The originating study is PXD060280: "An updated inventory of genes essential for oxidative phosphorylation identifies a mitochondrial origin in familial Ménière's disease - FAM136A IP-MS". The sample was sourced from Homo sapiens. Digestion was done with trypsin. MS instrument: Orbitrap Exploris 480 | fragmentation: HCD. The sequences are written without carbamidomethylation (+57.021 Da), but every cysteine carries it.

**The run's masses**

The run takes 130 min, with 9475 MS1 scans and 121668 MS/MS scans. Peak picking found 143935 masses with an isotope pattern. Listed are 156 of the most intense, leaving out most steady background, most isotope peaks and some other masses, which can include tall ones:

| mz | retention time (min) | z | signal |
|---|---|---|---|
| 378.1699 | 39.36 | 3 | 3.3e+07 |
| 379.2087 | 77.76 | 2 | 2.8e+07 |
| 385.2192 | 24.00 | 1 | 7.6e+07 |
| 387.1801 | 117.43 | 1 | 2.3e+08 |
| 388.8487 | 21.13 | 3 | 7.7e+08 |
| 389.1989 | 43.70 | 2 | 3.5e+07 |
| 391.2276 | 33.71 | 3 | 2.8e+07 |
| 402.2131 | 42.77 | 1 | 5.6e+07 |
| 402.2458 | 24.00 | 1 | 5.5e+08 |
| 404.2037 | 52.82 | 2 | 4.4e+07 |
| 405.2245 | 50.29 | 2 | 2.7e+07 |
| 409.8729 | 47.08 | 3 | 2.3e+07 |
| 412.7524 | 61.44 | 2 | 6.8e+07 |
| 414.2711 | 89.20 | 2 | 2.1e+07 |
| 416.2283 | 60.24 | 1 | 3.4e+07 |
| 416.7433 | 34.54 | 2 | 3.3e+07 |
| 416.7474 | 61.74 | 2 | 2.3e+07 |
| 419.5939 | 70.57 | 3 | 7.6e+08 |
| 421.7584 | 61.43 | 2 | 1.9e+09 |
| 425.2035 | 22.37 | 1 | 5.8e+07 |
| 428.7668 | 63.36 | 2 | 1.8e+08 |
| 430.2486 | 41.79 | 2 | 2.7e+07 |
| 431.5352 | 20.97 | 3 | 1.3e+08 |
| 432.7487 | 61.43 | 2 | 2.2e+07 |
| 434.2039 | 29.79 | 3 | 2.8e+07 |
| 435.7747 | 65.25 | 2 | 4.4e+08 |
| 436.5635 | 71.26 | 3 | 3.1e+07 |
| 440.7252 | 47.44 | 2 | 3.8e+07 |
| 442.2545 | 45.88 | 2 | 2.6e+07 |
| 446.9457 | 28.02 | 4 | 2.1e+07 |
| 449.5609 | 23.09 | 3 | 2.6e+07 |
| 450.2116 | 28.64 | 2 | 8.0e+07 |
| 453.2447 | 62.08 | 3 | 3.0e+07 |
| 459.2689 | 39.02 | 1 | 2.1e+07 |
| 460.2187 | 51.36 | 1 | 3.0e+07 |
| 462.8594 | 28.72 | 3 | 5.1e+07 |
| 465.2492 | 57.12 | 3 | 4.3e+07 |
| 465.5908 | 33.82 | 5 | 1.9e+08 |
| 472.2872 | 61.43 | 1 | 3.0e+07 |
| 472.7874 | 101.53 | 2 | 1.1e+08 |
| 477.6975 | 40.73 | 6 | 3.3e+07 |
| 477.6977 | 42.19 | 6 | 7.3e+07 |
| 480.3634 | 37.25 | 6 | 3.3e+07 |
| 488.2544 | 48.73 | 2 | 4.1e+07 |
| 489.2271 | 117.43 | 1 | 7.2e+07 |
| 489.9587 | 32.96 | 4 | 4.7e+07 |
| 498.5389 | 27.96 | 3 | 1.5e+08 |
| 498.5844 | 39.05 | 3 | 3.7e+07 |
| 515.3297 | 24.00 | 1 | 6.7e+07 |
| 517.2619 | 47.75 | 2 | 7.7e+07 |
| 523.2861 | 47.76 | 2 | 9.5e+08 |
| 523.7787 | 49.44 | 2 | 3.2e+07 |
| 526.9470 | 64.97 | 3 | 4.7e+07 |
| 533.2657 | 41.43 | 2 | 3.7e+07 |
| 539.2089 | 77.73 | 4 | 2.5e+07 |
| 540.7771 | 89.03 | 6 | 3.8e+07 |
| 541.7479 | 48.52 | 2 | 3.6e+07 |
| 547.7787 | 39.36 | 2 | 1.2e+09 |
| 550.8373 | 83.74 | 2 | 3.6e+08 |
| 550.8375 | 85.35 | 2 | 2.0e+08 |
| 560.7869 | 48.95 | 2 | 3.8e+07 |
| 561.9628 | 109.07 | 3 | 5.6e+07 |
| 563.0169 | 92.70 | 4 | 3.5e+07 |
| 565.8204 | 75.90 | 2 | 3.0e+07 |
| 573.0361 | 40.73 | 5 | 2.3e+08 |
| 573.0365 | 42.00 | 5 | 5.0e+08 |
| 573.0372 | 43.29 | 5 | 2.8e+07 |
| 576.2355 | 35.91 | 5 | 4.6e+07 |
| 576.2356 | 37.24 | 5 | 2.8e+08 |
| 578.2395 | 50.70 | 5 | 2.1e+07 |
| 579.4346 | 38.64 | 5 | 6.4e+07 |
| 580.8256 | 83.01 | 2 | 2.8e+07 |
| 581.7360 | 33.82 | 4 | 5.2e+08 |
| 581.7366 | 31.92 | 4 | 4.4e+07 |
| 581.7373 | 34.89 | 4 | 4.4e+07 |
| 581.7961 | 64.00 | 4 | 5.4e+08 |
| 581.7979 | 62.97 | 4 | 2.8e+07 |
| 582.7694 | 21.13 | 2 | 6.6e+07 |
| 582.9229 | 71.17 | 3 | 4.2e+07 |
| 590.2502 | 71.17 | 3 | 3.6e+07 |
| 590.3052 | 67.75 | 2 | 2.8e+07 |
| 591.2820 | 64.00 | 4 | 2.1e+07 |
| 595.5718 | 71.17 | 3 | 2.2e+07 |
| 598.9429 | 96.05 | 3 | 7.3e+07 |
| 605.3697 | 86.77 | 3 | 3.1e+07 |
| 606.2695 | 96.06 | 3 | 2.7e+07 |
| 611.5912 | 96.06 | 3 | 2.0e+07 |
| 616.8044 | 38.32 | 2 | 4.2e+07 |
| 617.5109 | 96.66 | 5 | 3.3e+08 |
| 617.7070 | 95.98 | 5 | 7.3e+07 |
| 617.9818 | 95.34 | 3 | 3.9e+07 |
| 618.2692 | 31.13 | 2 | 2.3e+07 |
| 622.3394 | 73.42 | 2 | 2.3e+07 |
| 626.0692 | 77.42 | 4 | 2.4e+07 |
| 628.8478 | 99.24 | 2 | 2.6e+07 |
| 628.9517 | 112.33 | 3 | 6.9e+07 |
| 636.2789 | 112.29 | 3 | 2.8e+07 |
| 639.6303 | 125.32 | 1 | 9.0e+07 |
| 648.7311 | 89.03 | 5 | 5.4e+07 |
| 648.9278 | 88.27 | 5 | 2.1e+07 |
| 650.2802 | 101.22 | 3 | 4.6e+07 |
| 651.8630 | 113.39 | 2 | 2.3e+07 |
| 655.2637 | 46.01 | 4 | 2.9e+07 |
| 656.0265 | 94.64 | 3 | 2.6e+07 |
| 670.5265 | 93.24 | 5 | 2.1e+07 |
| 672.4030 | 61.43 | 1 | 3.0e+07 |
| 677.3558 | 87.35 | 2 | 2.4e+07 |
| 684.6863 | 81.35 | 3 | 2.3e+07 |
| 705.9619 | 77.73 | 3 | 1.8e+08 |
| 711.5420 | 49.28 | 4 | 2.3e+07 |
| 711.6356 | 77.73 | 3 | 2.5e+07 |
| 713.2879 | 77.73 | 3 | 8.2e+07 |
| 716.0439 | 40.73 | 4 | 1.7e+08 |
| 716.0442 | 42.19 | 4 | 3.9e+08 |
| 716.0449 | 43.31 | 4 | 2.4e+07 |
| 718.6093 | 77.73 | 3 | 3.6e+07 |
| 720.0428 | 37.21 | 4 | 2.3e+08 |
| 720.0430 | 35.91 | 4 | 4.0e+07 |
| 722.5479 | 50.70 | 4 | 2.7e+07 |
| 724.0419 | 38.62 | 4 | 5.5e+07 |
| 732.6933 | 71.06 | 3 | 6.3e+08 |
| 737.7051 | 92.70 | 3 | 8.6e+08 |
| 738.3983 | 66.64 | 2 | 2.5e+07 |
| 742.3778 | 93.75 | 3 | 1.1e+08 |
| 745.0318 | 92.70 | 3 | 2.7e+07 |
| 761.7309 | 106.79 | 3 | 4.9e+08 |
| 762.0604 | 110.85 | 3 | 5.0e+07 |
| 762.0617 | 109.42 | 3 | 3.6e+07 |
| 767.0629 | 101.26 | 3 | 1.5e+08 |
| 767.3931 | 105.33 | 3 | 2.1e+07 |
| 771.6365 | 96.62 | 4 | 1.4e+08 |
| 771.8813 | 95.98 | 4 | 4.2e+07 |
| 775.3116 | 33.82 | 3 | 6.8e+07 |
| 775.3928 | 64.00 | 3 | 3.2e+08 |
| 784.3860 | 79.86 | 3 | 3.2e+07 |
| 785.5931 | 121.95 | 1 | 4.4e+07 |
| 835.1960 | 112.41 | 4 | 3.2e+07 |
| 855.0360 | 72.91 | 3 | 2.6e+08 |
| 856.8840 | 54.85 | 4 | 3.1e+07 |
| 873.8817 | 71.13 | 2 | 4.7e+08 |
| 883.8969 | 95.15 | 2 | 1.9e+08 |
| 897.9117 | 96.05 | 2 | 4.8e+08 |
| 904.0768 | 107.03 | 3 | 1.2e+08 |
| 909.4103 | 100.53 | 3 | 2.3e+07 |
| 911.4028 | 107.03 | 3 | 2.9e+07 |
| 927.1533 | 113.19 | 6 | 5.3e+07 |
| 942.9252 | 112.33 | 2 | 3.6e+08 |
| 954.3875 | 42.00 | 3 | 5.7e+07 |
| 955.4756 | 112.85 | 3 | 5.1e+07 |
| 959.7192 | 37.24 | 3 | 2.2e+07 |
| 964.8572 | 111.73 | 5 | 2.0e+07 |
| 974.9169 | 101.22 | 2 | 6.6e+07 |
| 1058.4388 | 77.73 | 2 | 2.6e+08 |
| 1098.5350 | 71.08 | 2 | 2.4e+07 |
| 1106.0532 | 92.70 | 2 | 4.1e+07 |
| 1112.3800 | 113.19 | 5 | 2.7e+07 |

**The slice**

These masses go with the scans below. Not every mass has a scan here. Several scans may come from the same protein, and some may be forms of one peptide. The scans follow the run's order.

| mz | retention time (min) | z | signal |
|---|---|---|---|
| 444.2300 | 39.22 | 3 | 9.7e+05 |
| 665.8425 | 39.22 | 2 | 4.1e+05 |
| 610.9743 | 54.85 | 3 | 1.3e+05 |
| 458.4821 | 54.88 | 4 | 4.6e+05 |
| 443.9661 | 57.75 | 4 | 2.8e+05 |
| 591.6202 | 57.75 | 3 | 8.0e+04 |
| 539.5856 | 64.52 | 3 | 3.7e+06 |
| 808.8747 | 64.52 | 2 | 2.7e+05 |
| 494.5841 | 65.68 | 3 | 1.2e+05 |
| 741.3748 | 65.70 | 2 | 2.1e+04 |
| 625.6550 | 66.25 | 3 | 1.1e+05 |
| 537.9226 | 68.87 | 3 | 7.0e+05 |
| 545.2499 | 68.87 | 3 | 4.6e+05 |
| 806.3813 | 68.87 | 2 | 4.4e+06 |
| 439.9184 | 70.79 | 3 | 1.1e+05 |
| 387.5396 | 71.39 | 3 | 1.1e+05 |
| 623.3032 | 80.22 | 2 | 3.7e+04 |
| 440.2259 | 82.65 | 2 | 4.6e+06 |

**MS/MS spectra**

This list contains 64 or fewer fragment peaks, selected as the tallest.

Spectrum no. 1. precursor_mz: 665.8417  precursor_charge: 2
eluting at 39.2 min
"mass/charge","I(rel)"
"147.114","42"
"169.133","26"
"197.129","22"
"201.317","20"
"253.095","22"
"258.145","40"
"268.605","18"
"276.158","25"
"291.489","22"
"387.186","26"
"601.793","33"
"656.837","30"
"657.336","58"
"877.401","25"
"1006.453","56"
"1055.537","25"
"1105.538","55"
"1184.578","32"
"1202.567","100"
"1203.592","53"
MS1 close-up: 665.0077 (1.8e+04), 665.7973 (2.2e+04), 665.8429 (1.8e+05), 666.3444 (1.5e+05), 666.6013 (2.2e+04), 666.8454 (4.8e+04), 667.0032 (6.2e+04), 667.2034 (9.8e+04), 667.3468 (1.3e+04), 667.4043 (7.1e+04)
Labelled peaks: y1 (147.114); y2 (276.158); y7 (877.401); y8 (1006.453); y9 (1105.538); y10 (1202.567); y10++ (601.793); b9 (1055.537); b10 (1184.578); y2-H2O (258.145); y3-H2O (387.186); p-H2O++ (656.837); p-NH3++ (657.336); int(PV-CO) (169.133); int(PV) (197.129)
Candidate: KPVEELTEEEK
Assignment confidence: confident

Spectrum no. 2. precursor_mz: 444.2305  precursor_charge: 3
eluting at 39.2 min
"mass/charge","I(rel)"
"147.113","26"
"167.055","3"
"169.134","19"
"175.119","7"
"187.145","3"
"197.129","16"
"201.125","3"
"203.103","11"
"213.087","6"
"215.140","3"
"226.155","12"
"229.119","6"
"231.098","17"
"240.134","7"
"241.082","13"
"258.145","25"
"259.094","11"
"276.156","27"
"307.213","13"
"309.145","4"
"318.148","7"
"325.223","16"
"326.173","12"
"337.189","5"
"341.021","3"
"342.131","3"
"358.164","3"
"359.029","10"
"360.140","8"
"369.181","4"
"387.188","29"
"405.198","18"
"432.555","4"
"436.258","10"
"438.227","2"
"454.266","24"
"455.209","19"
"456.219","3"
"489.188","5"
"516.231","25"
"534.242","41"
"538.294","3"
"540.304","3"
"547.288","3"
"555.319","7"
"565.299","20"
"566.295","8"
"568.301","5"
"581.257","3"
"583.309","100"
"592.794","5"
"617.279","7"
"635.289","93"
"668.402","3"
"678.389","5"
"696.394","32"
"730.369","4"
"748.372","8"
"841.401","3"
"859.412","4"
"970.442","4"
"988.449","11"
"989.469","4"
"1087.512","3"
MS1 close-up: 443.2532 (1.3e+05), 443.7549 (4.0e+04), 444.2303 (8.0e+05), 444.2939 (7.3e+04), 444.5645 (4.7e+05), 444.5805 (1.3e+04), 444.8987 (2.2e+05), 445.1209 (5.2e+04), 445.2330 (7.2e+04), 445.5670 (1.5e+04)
Labelled peaks: y1 (147.113); y2 (276.156); y3 (405.198); y3++ (203.103); y4 (534.242); y5 (635.289); y5++ (318.148); y6 (748.372); y9+++ (369.181); b2 (226.155); b3 (325.223); b4 (454.266); b5 (583.309); b6 (696.394); b10++ (592.794); y2-H2O (258.145); y3-H2O (387.188); y4-H2O (516.231); y5-H2O (617.279); y5-H2O++ (309.145); y6-H2O (730.369); y7-H2O (859.412); y8-H2O (988.449); y9-H2O (1087.512); b3-H2O (307.213); b4-H2O (436.258); b5-H2O (565.299); b6-H2O (678.389); a6 (668.402); p-H2O+++ (438.227); int(PV-CO) (169.134); int(LT-CO) (187.145); int(PV) (197.129); int(VE-CO) (201.125); int(TE-H2O) (213.087); int(LT) (215.140); int(VE) (229.119); int(TE) (231.098); int(EE-H2O) (241.082); int(EE) (259.094); int(PVE) (326.173); int(TEE-H2O) (342.131); int(VEE) (358.164); int(TEE) (360.140); int(PVEEL) (568.301)
Candidate: KPVEELTEEEK
Assignment confidence: confident

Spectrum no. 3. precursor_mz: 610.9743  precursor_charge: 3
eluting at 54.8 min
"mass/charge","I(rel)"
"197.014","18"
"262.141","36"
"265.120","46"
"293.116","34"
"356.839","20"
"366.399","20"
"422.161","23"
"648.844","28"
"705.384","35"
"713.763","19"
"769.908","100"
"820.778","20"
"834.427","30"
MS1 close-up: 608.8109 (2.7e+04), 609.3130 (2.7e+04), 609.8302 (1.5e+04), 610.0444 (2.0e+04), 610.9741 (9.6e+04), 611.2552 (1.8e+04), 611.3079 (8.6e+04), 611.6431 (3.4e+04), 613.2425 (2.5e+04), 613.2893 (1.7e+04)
Labelled peaks: y12++ (648.844); y13++ (705.384); y14++ (769.908); y15++ (834.427); b2 (293.116); b3 (422.161); a2 (265.120)
Candidate: YEELQITAGRHGDSVR
Assignment confidence: probable

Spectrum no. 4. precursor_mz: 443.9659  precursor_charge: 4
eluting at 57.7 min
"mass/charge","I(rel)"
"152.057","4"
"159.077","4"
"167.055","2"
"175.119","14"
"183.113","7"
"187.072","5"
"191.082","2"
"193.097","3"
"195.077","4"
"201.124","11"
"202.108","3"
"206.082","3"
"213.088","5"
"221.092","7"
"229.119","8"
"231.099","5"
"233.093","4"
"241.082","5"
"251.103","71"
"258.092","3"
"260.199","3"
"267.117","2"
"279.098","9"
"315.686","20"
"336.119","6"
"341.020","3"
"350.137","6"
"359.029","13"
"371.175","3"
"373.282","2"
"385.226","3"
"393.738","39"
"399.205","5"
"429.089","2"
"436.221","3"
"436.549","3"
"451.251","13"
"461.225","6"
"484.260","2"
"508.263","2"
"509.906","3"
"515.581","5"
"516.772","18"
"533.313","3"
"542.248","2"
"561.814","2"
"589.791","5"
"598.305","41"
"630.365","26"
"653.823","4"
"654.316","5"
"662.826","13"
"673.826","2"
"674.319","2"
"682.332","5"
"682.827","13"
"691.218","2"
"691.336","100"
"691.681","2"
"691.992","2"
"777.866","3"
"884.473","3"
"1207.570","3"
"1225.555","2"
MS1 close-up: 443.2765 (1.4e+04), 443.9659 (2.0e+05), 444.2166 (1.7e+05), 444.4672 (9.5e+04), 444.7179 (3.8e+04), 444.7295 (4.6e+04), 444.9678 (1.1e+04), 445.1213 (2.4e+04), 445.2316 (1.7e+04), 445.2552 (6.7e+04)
Labelled peaks: y1 (175.119); y6++ (393.738); y7++ (451.251); y8++ (516.772); y9++ (598.305); y9+++ (399.205); y10++ (662.826); y11++ (691.336); y11+++ (461.225); y12+++ (515.581); b2 (229.119); y6-NH3++ (385.226); y7-NH3 (884.473); y8-NH3++ (508.263); y9-NH3++ (589.791); y10-H2O++ (653.823); y10-NH3++ (654.316); y11-H2O++ (682.332); y11-NH3++ (682.827); a2 (201.124); int(GE-CO) (159.077); int(GE) (187.072); int(YG-CO) (193.097); int(YG) (221.092); int(DY-CO) (251.103); int(DY) (279.098); int(DYG) (336.119); int(YGE) (350.137); int(NNVR) (484.260)
Candidate: IDYGEYMDKNNVRR
Assignment confidence: confident

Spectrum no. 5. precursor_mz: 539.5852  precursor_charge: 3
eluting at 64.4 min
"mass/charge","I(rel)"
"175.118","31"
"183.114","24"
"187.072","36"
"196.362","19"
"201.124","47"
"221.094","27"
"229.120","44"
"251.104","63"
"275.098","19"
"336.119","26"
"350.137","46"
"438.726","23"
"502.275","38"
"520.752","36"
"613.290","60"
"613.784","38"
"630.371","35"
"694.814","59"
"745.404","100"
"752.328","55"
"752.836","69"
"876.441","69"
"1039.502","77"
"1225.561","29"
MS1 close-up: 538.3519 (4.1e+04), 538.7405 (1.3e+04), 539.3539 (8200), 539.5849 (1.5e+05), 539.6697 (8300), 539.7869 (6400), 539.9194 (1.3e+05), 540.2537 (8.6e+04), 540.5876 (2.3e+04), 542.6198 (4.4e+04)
Compared with scan 4, this peptide measures about 156.10 Da lighter. The peaks in common include that scan's b2 and y1. Moved by the same mass, divided by the ion's charge: scan 4's y8++ to 438.726 (y7++ here), y11++ to 613.290 (y10++ here).
Labelled peaks: y1 (175.118); y4 (502.275); y5 (630.371); y6 (745.404); y7 (876.441); y7++ (438.726); y8 (1039.502); y10 (1225.561); y10++ (613.290); y11++ (694.814); y12++ (752.328); b2 (229.120); a2 (201.124); int(GE) (187.072); int(YG) (221.094); int(DYG) (336.119); int(YGE) (350.137); y12++ isotope (752.836)
Candidate: IDYGEYMDKNNVR
Assignment confidence: confident

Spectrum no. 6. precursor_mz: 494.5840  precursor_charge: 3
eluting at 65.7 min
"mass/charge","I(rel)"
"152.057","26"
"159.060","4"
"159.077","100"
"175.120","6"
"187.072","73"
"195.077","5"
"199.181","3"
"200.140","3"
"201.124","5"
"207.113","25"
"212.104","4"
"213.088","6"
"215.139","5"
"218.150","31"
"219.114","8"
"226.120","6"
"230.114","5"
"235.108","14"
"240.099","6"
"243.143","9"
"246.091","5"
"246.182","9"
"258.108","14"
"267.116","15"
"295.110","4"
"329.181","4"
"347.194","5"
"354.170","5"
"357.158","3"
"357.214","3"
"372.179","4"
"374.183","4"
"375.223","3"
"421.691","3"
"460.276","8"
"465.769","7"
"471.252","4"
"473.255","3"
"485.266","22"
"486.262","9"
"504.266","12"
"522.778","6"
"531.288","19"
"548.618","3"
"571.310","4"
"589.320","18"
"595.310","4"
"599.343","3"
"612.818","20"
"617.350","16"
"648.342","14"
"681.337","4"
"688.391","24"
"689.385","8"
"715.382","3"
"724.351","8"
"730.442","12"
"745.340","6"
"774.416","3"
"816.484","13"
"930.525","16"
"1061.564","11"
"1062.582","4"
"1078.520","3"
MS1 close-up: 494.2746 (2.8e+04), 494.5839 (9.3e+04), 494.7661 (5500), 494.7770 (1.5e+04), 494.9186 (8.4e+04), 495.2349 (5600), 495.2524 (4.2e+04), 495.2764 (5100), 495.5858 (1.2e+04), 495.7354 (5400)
Labelled peaks: y2 (218.150); y3 (347.194); y4 (460.276); y5 (589.320); y6 (688.391); y7 (816.484); y8 (930.525); y8++ (465.769); y9 (1061.564); y9++ (531.288); y10++ (612.818); y11++ (648.342); b2 (187.072); b3 (258.108); y2-H2O (200.140); y2-NH3 (201.124); y3-H2O (329.181); y5-H2O (571.310); y9-NH3++ (522.778); b3-H2O (240.099); a2 (159.077); a3 (230.114); int(AY-CO) (207.113); int(AY) (235.108); int(MN) (246.091); int(YM-CO) (267.116); int(YM) (295.110); int(KVE) (357.214); int(ELE) (372.179); int(MNK) (374.183); int(MNKV) (473.255)
Candidate: DAAYMNKVELEAK
Assignment confidence: confident

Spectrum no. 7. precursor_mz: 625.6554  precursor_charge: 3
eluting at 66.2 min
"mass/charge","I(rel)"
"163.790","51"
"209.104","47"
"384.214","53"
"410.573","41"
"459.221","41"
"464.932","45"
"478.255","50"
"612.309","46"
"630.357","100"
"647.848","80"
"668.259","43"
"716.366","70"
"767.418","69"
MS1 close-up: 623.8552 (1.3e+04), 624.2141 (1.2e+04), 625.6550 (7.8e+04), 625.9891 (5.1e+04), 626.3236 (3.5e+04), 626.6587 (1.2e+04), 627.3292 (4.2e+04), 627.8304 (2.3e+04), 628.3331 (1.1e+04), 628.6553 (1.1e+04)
Labelled peaks: y5 (630.357); y6 (767.418); y6++ (384.214); y12++ (647.848); int(HA) (209.104)
Candidate: TDAGVHALSNAAHLDVQR
Assignment confidence: possible

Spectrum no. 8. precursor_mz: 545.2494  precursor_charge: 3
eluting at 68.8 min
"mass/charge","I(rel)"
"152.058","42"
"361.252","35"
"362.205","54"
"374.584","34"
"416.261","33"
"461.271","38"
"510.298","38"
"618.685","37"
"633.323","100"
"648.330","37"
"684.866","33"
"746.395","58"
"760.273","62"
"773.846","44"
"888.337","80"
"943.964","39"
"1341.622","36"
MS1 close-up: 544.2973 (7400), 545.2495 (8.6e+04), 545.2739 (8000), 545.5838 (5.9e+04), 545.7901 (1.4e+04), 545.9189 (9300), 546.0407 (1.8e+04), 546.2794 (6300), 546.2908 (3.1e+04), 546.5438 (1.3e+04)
Labelled peaks: y3 (362.205); y4 (461.271); y6 (633.323); y7 (746.395); y14++ (773.846); b7 (760.273); b8 (888.337)
Candidate: SGDSEVYQLGDVSQK plus a sodium ion in place of a proton (+21.982 Da), site not determined
Assignment confidence: possible

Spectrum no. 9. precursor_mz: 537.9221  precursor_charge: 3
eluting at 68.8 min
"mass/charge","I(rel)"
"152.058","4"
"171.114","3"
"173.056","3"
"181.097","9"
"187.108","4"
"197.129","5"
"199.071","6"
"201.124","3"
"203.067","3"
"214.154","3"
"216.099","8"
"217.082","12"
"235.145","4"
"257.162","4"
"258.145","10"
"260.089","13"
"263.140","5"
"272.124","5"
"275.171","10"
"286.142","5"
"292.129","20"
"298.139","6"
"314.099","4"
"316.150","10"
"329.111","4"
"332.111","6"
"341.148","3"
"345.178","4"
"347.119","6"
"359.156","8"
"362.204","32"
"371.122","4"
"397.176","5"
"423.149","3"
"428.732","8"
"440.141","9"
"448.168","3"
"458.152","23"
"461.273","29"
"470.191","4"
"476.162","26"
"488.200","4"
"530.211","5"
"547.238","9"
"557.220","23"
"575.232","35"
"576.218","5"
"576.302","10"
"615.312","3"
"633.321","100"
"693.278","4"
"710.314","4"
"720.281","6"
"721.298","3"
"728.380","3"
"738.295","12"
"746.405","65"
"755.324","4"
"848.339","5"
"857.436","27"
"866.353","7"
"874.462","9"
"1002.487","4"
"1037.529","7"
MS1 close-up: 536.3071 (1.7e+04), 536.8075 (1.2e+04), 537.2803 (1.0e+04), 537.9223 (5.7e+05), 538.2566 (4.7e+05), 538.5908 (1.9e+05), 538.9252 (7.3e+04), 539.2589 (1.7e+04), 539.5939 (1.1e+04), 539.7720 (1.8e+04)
Labelled peaks: y2 (275.171); y3 (362.204); y4 (461.273); y5 (576.302); y6 (633.321); y7 (746.405); y8 (874.462); y9 (1037.529); b3 (260.089); b4 (347.119); b5 (476.162); b6 (575.232); b7 (738.295); b8 (866.353); y2-H2O (257.162); y2-NH3 (258.145); y3-NH3 (345.178); y6-H2O (615.312); y8-NH3 (857.436); y8-H2O++ (428.732); b4-H2O (329.111); b5-H2O (458.152); b6-H2O (557.220); b7-H2O (720.281); b8-H2O (848.339); a5 (448.168); a6 (547.238); int(LG) (171.114); int(GD) (173.056); int(VS) (187.108); int(SE-H2O) (199.071); int(DS) (203.067); int(SQ) (216.099); int(SE) (217.082); int(VY-CO) (235.145); int(VY) (263.140); int(GDV) (272.124); int(LGD) (286.142); int(YQ) (292.129); int(SEV-H2O) (298.139); int(DSE-H2O) (314.099); int(SEV) (316.150); int(DSE) (332.111); int(GDVS) (359.156)
Candidate: SGDSEVYQLGDVSQK
Assignment confidence: confident

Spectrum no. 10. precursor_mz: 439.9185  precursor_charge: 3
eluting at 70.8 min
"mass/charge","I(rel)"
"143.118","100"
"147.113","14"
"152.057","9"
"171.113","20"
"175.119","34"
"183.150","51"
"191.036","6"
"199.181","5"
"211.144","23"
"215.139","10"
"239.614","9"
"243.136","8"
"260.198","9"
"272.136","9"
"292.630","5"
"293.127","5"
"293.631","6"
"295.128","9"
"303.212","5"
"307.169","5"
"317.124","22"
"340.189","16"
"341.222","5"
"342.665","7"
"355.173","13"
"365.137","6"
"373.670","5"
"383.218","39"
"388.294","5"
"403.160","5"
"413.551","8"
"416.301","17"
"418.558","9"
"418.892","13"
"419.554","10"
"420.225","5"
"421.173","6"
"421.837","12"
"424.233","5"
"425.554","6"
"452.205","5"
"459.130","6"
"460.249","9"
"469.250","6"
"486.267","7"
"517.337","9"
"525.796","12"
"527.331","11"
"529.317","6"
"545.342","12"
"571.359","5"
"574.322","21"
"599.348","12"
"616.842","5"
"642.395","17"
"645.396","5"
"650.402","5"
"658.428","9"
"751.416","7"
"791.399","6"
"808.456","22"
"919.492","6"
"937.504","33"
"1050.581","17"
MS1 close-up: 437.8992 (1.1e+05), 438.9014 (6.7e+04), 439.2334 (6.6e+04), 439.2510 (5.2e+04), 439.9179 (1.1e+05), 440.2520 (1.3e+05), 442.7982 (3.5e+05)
Labelled peaks: y1 (147.113); y2 (260.198); y3 (388.294); y4 (517.337); y5 (645.396); y6 (808.456); y7 (937.504); y7++ (469.250); y8 (1050.581); y8++ (525.796); y9++ (574.322); y9+++ (383.218); b2 (171.113); y7-H2O (919.492); y7-H2O++ (460.249); a2 (143.118); int(PLE) (340.189); int(EYQ-H2O) (403.160); int(EYQ) (421.173)
Candidate: GLPLEYQEKLK
Assignment confidence: confident

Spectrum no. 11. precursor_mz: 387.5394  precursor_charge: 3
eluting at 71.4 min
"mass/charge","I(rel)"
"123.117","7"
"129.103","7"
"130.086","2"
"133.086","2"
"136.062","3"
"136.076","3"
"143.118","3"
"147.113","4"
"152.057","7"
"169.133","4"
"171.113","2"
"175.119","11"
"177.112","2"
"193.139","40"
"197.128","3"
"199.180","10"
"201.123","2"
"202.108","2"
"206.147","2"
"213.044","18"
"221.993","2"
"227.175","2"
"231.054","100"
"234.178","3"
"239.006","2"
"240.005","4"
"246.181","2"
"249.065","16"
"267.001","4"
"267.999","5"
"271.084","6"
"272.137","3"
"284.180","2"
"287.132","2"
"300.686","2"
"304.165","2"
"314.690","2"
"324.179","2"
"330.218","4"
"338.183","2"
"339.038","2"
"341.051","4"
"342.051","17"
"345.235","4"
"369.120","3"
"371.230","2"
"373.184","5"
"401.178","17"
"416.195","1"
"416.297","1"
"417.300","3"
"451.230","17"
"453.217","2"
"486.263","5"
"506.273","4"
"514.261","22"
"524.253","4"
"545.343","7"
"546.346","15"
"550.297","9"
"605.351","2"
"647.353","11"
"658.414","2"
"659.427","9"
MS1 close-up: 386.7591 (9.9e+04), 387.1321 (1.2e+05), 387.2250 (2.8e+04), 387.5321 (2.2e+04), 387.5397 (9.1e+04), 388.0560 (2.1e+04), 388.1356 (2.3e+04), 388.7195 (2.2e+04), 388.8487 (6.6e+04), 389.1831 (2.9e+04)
Labelled peaks: y1 (175.119); y2 (304.165); y3 (451.230); y4 (550.297); y5 (647.353); y5++ (324.179); b2 (272.137); b3 (401.178); b4 (514.261); y2-NH3 (287.132); a3 (373.184)
Candidate: RDELPVFER
Assignment confidence: confident

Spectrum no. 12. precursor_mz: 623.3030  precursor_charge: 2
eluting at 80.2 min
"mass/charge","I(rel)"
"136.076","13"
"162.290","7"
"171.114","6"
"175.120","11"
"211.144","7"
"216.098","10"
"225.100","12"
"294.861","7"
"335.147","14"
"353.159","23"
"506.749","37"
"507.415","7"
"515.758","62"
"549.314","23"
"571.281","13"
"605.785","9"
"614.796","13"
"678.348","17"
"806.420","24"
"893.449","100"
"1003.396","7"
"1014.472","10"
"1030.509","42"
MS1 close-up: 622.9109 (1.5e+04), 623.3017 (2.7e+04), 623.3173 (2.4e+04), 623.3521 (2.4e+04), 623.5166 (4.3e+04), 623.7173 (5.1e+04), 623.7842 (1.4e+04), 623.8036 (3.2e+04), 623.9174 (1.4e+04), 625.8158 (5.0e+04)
Labelled peaks: y1 (175.120); y4 (549.314); y5 (678.348); y6 (806.420); y7 (893.449); y8 (1030.509); y8++ (515.758); b2 (216.098); b3 (353.159); y8-H2O++ (506.749); y9-NH3++ (571.281); b3-H2O (335.147); p-NH3++ (614.796); int(HS) (225.100)
Candidate: SQHSQEFINR
Assignment confidence: confident

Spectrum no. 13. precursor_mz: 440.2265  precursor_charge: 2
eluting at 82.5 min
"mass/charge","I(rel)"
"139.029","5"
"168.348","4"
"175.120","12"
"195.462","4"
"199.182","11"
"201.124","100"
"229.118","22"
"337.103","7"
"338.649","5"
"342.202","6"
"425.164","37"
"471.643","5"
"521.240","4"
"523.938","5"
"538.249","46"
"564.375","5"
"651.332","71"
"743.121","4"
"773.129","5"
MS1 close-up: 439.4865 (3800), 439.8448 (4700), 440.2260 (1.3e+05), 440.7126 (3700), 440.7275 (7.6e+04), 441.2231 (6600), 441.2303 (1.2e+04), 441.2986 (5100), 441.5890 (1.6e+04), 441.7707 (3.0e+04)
Labelled peaks: y3 (425.164); y4 (538.249); y5 (651.332); b2 (229.118); b3 (342.202); a2 (201.124)
Candidate: DILIQYD
Assignment confidence: likely

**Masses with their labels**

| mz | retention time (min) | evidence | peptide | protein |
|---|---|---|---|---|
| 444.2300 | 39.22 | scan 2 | KPVEELTEEEK | MRPS7 |
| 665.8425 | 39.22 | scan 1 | KPVEELTEEEK | MRPS7 |
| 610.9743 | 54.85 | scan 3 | YEELQITAGRHGDSVR | KRT1 (or a close relative) |
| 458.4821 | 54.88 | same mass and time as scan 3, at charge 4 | YEELQITAGRHGDSVR | KRT1 (or a close relative) |
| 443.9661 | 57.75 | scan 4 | IDYGEYMDKNNVRR | SSBP1 |
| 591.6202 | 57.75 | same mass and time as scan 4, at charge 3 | IDYGEYMDKNNVRR | SSBP1 |
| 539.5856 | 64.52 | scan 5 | IDYGEYMDKNNVR | SSBP1 |
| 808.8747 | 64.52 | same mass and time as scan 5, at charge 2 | IDYGEYMDKNNVR | SSBP1 |
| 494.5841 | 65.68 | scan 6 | DAAYMNKVELEAK | KRT5 (or a close relative) |
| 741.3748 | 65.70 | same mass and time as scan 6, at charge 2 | DAAYMNKVELEAK | KRT5 (or a close relative) |
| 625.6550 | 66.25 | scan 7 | TDAGVHALSNAAHLDVQR (uncertain) | PUSL1, if the peptide is right |
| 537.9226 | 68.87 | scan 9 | SGDSEVYQLGDVSQK | SSBP1 |
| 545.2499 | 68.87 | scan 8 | SGDSEVYQLGDVSQK with a sodium ion in place of a proton (+21.982 Da); the site is not settled (only a guess) | SSBP1, if the peptide is right |
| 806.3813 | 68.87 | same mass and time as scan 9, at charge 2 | SGDSEVYQLGDVSQK | SSBP1 |
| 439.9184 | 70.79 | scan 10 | GLPLEYQEKLK | GGCT |
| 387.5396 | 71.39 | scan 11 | RDELPVFER | PUSL1 |
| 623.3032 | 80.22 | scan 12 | SQHSQEFINR | TRMT10C |
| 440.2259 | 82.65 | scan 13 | DILIQYD (uncertain) | RPS16 (or a close relative), if the peptide is right |

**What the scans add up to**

- Scans 4, 5 and 9: 3 peptides of Single-stranded DNA-binding protein, mitochondrial (SSBP1, Q04837). These scans cover residues 67-81 and 114-127 of its 148 residues. Scan 8 may belong here too.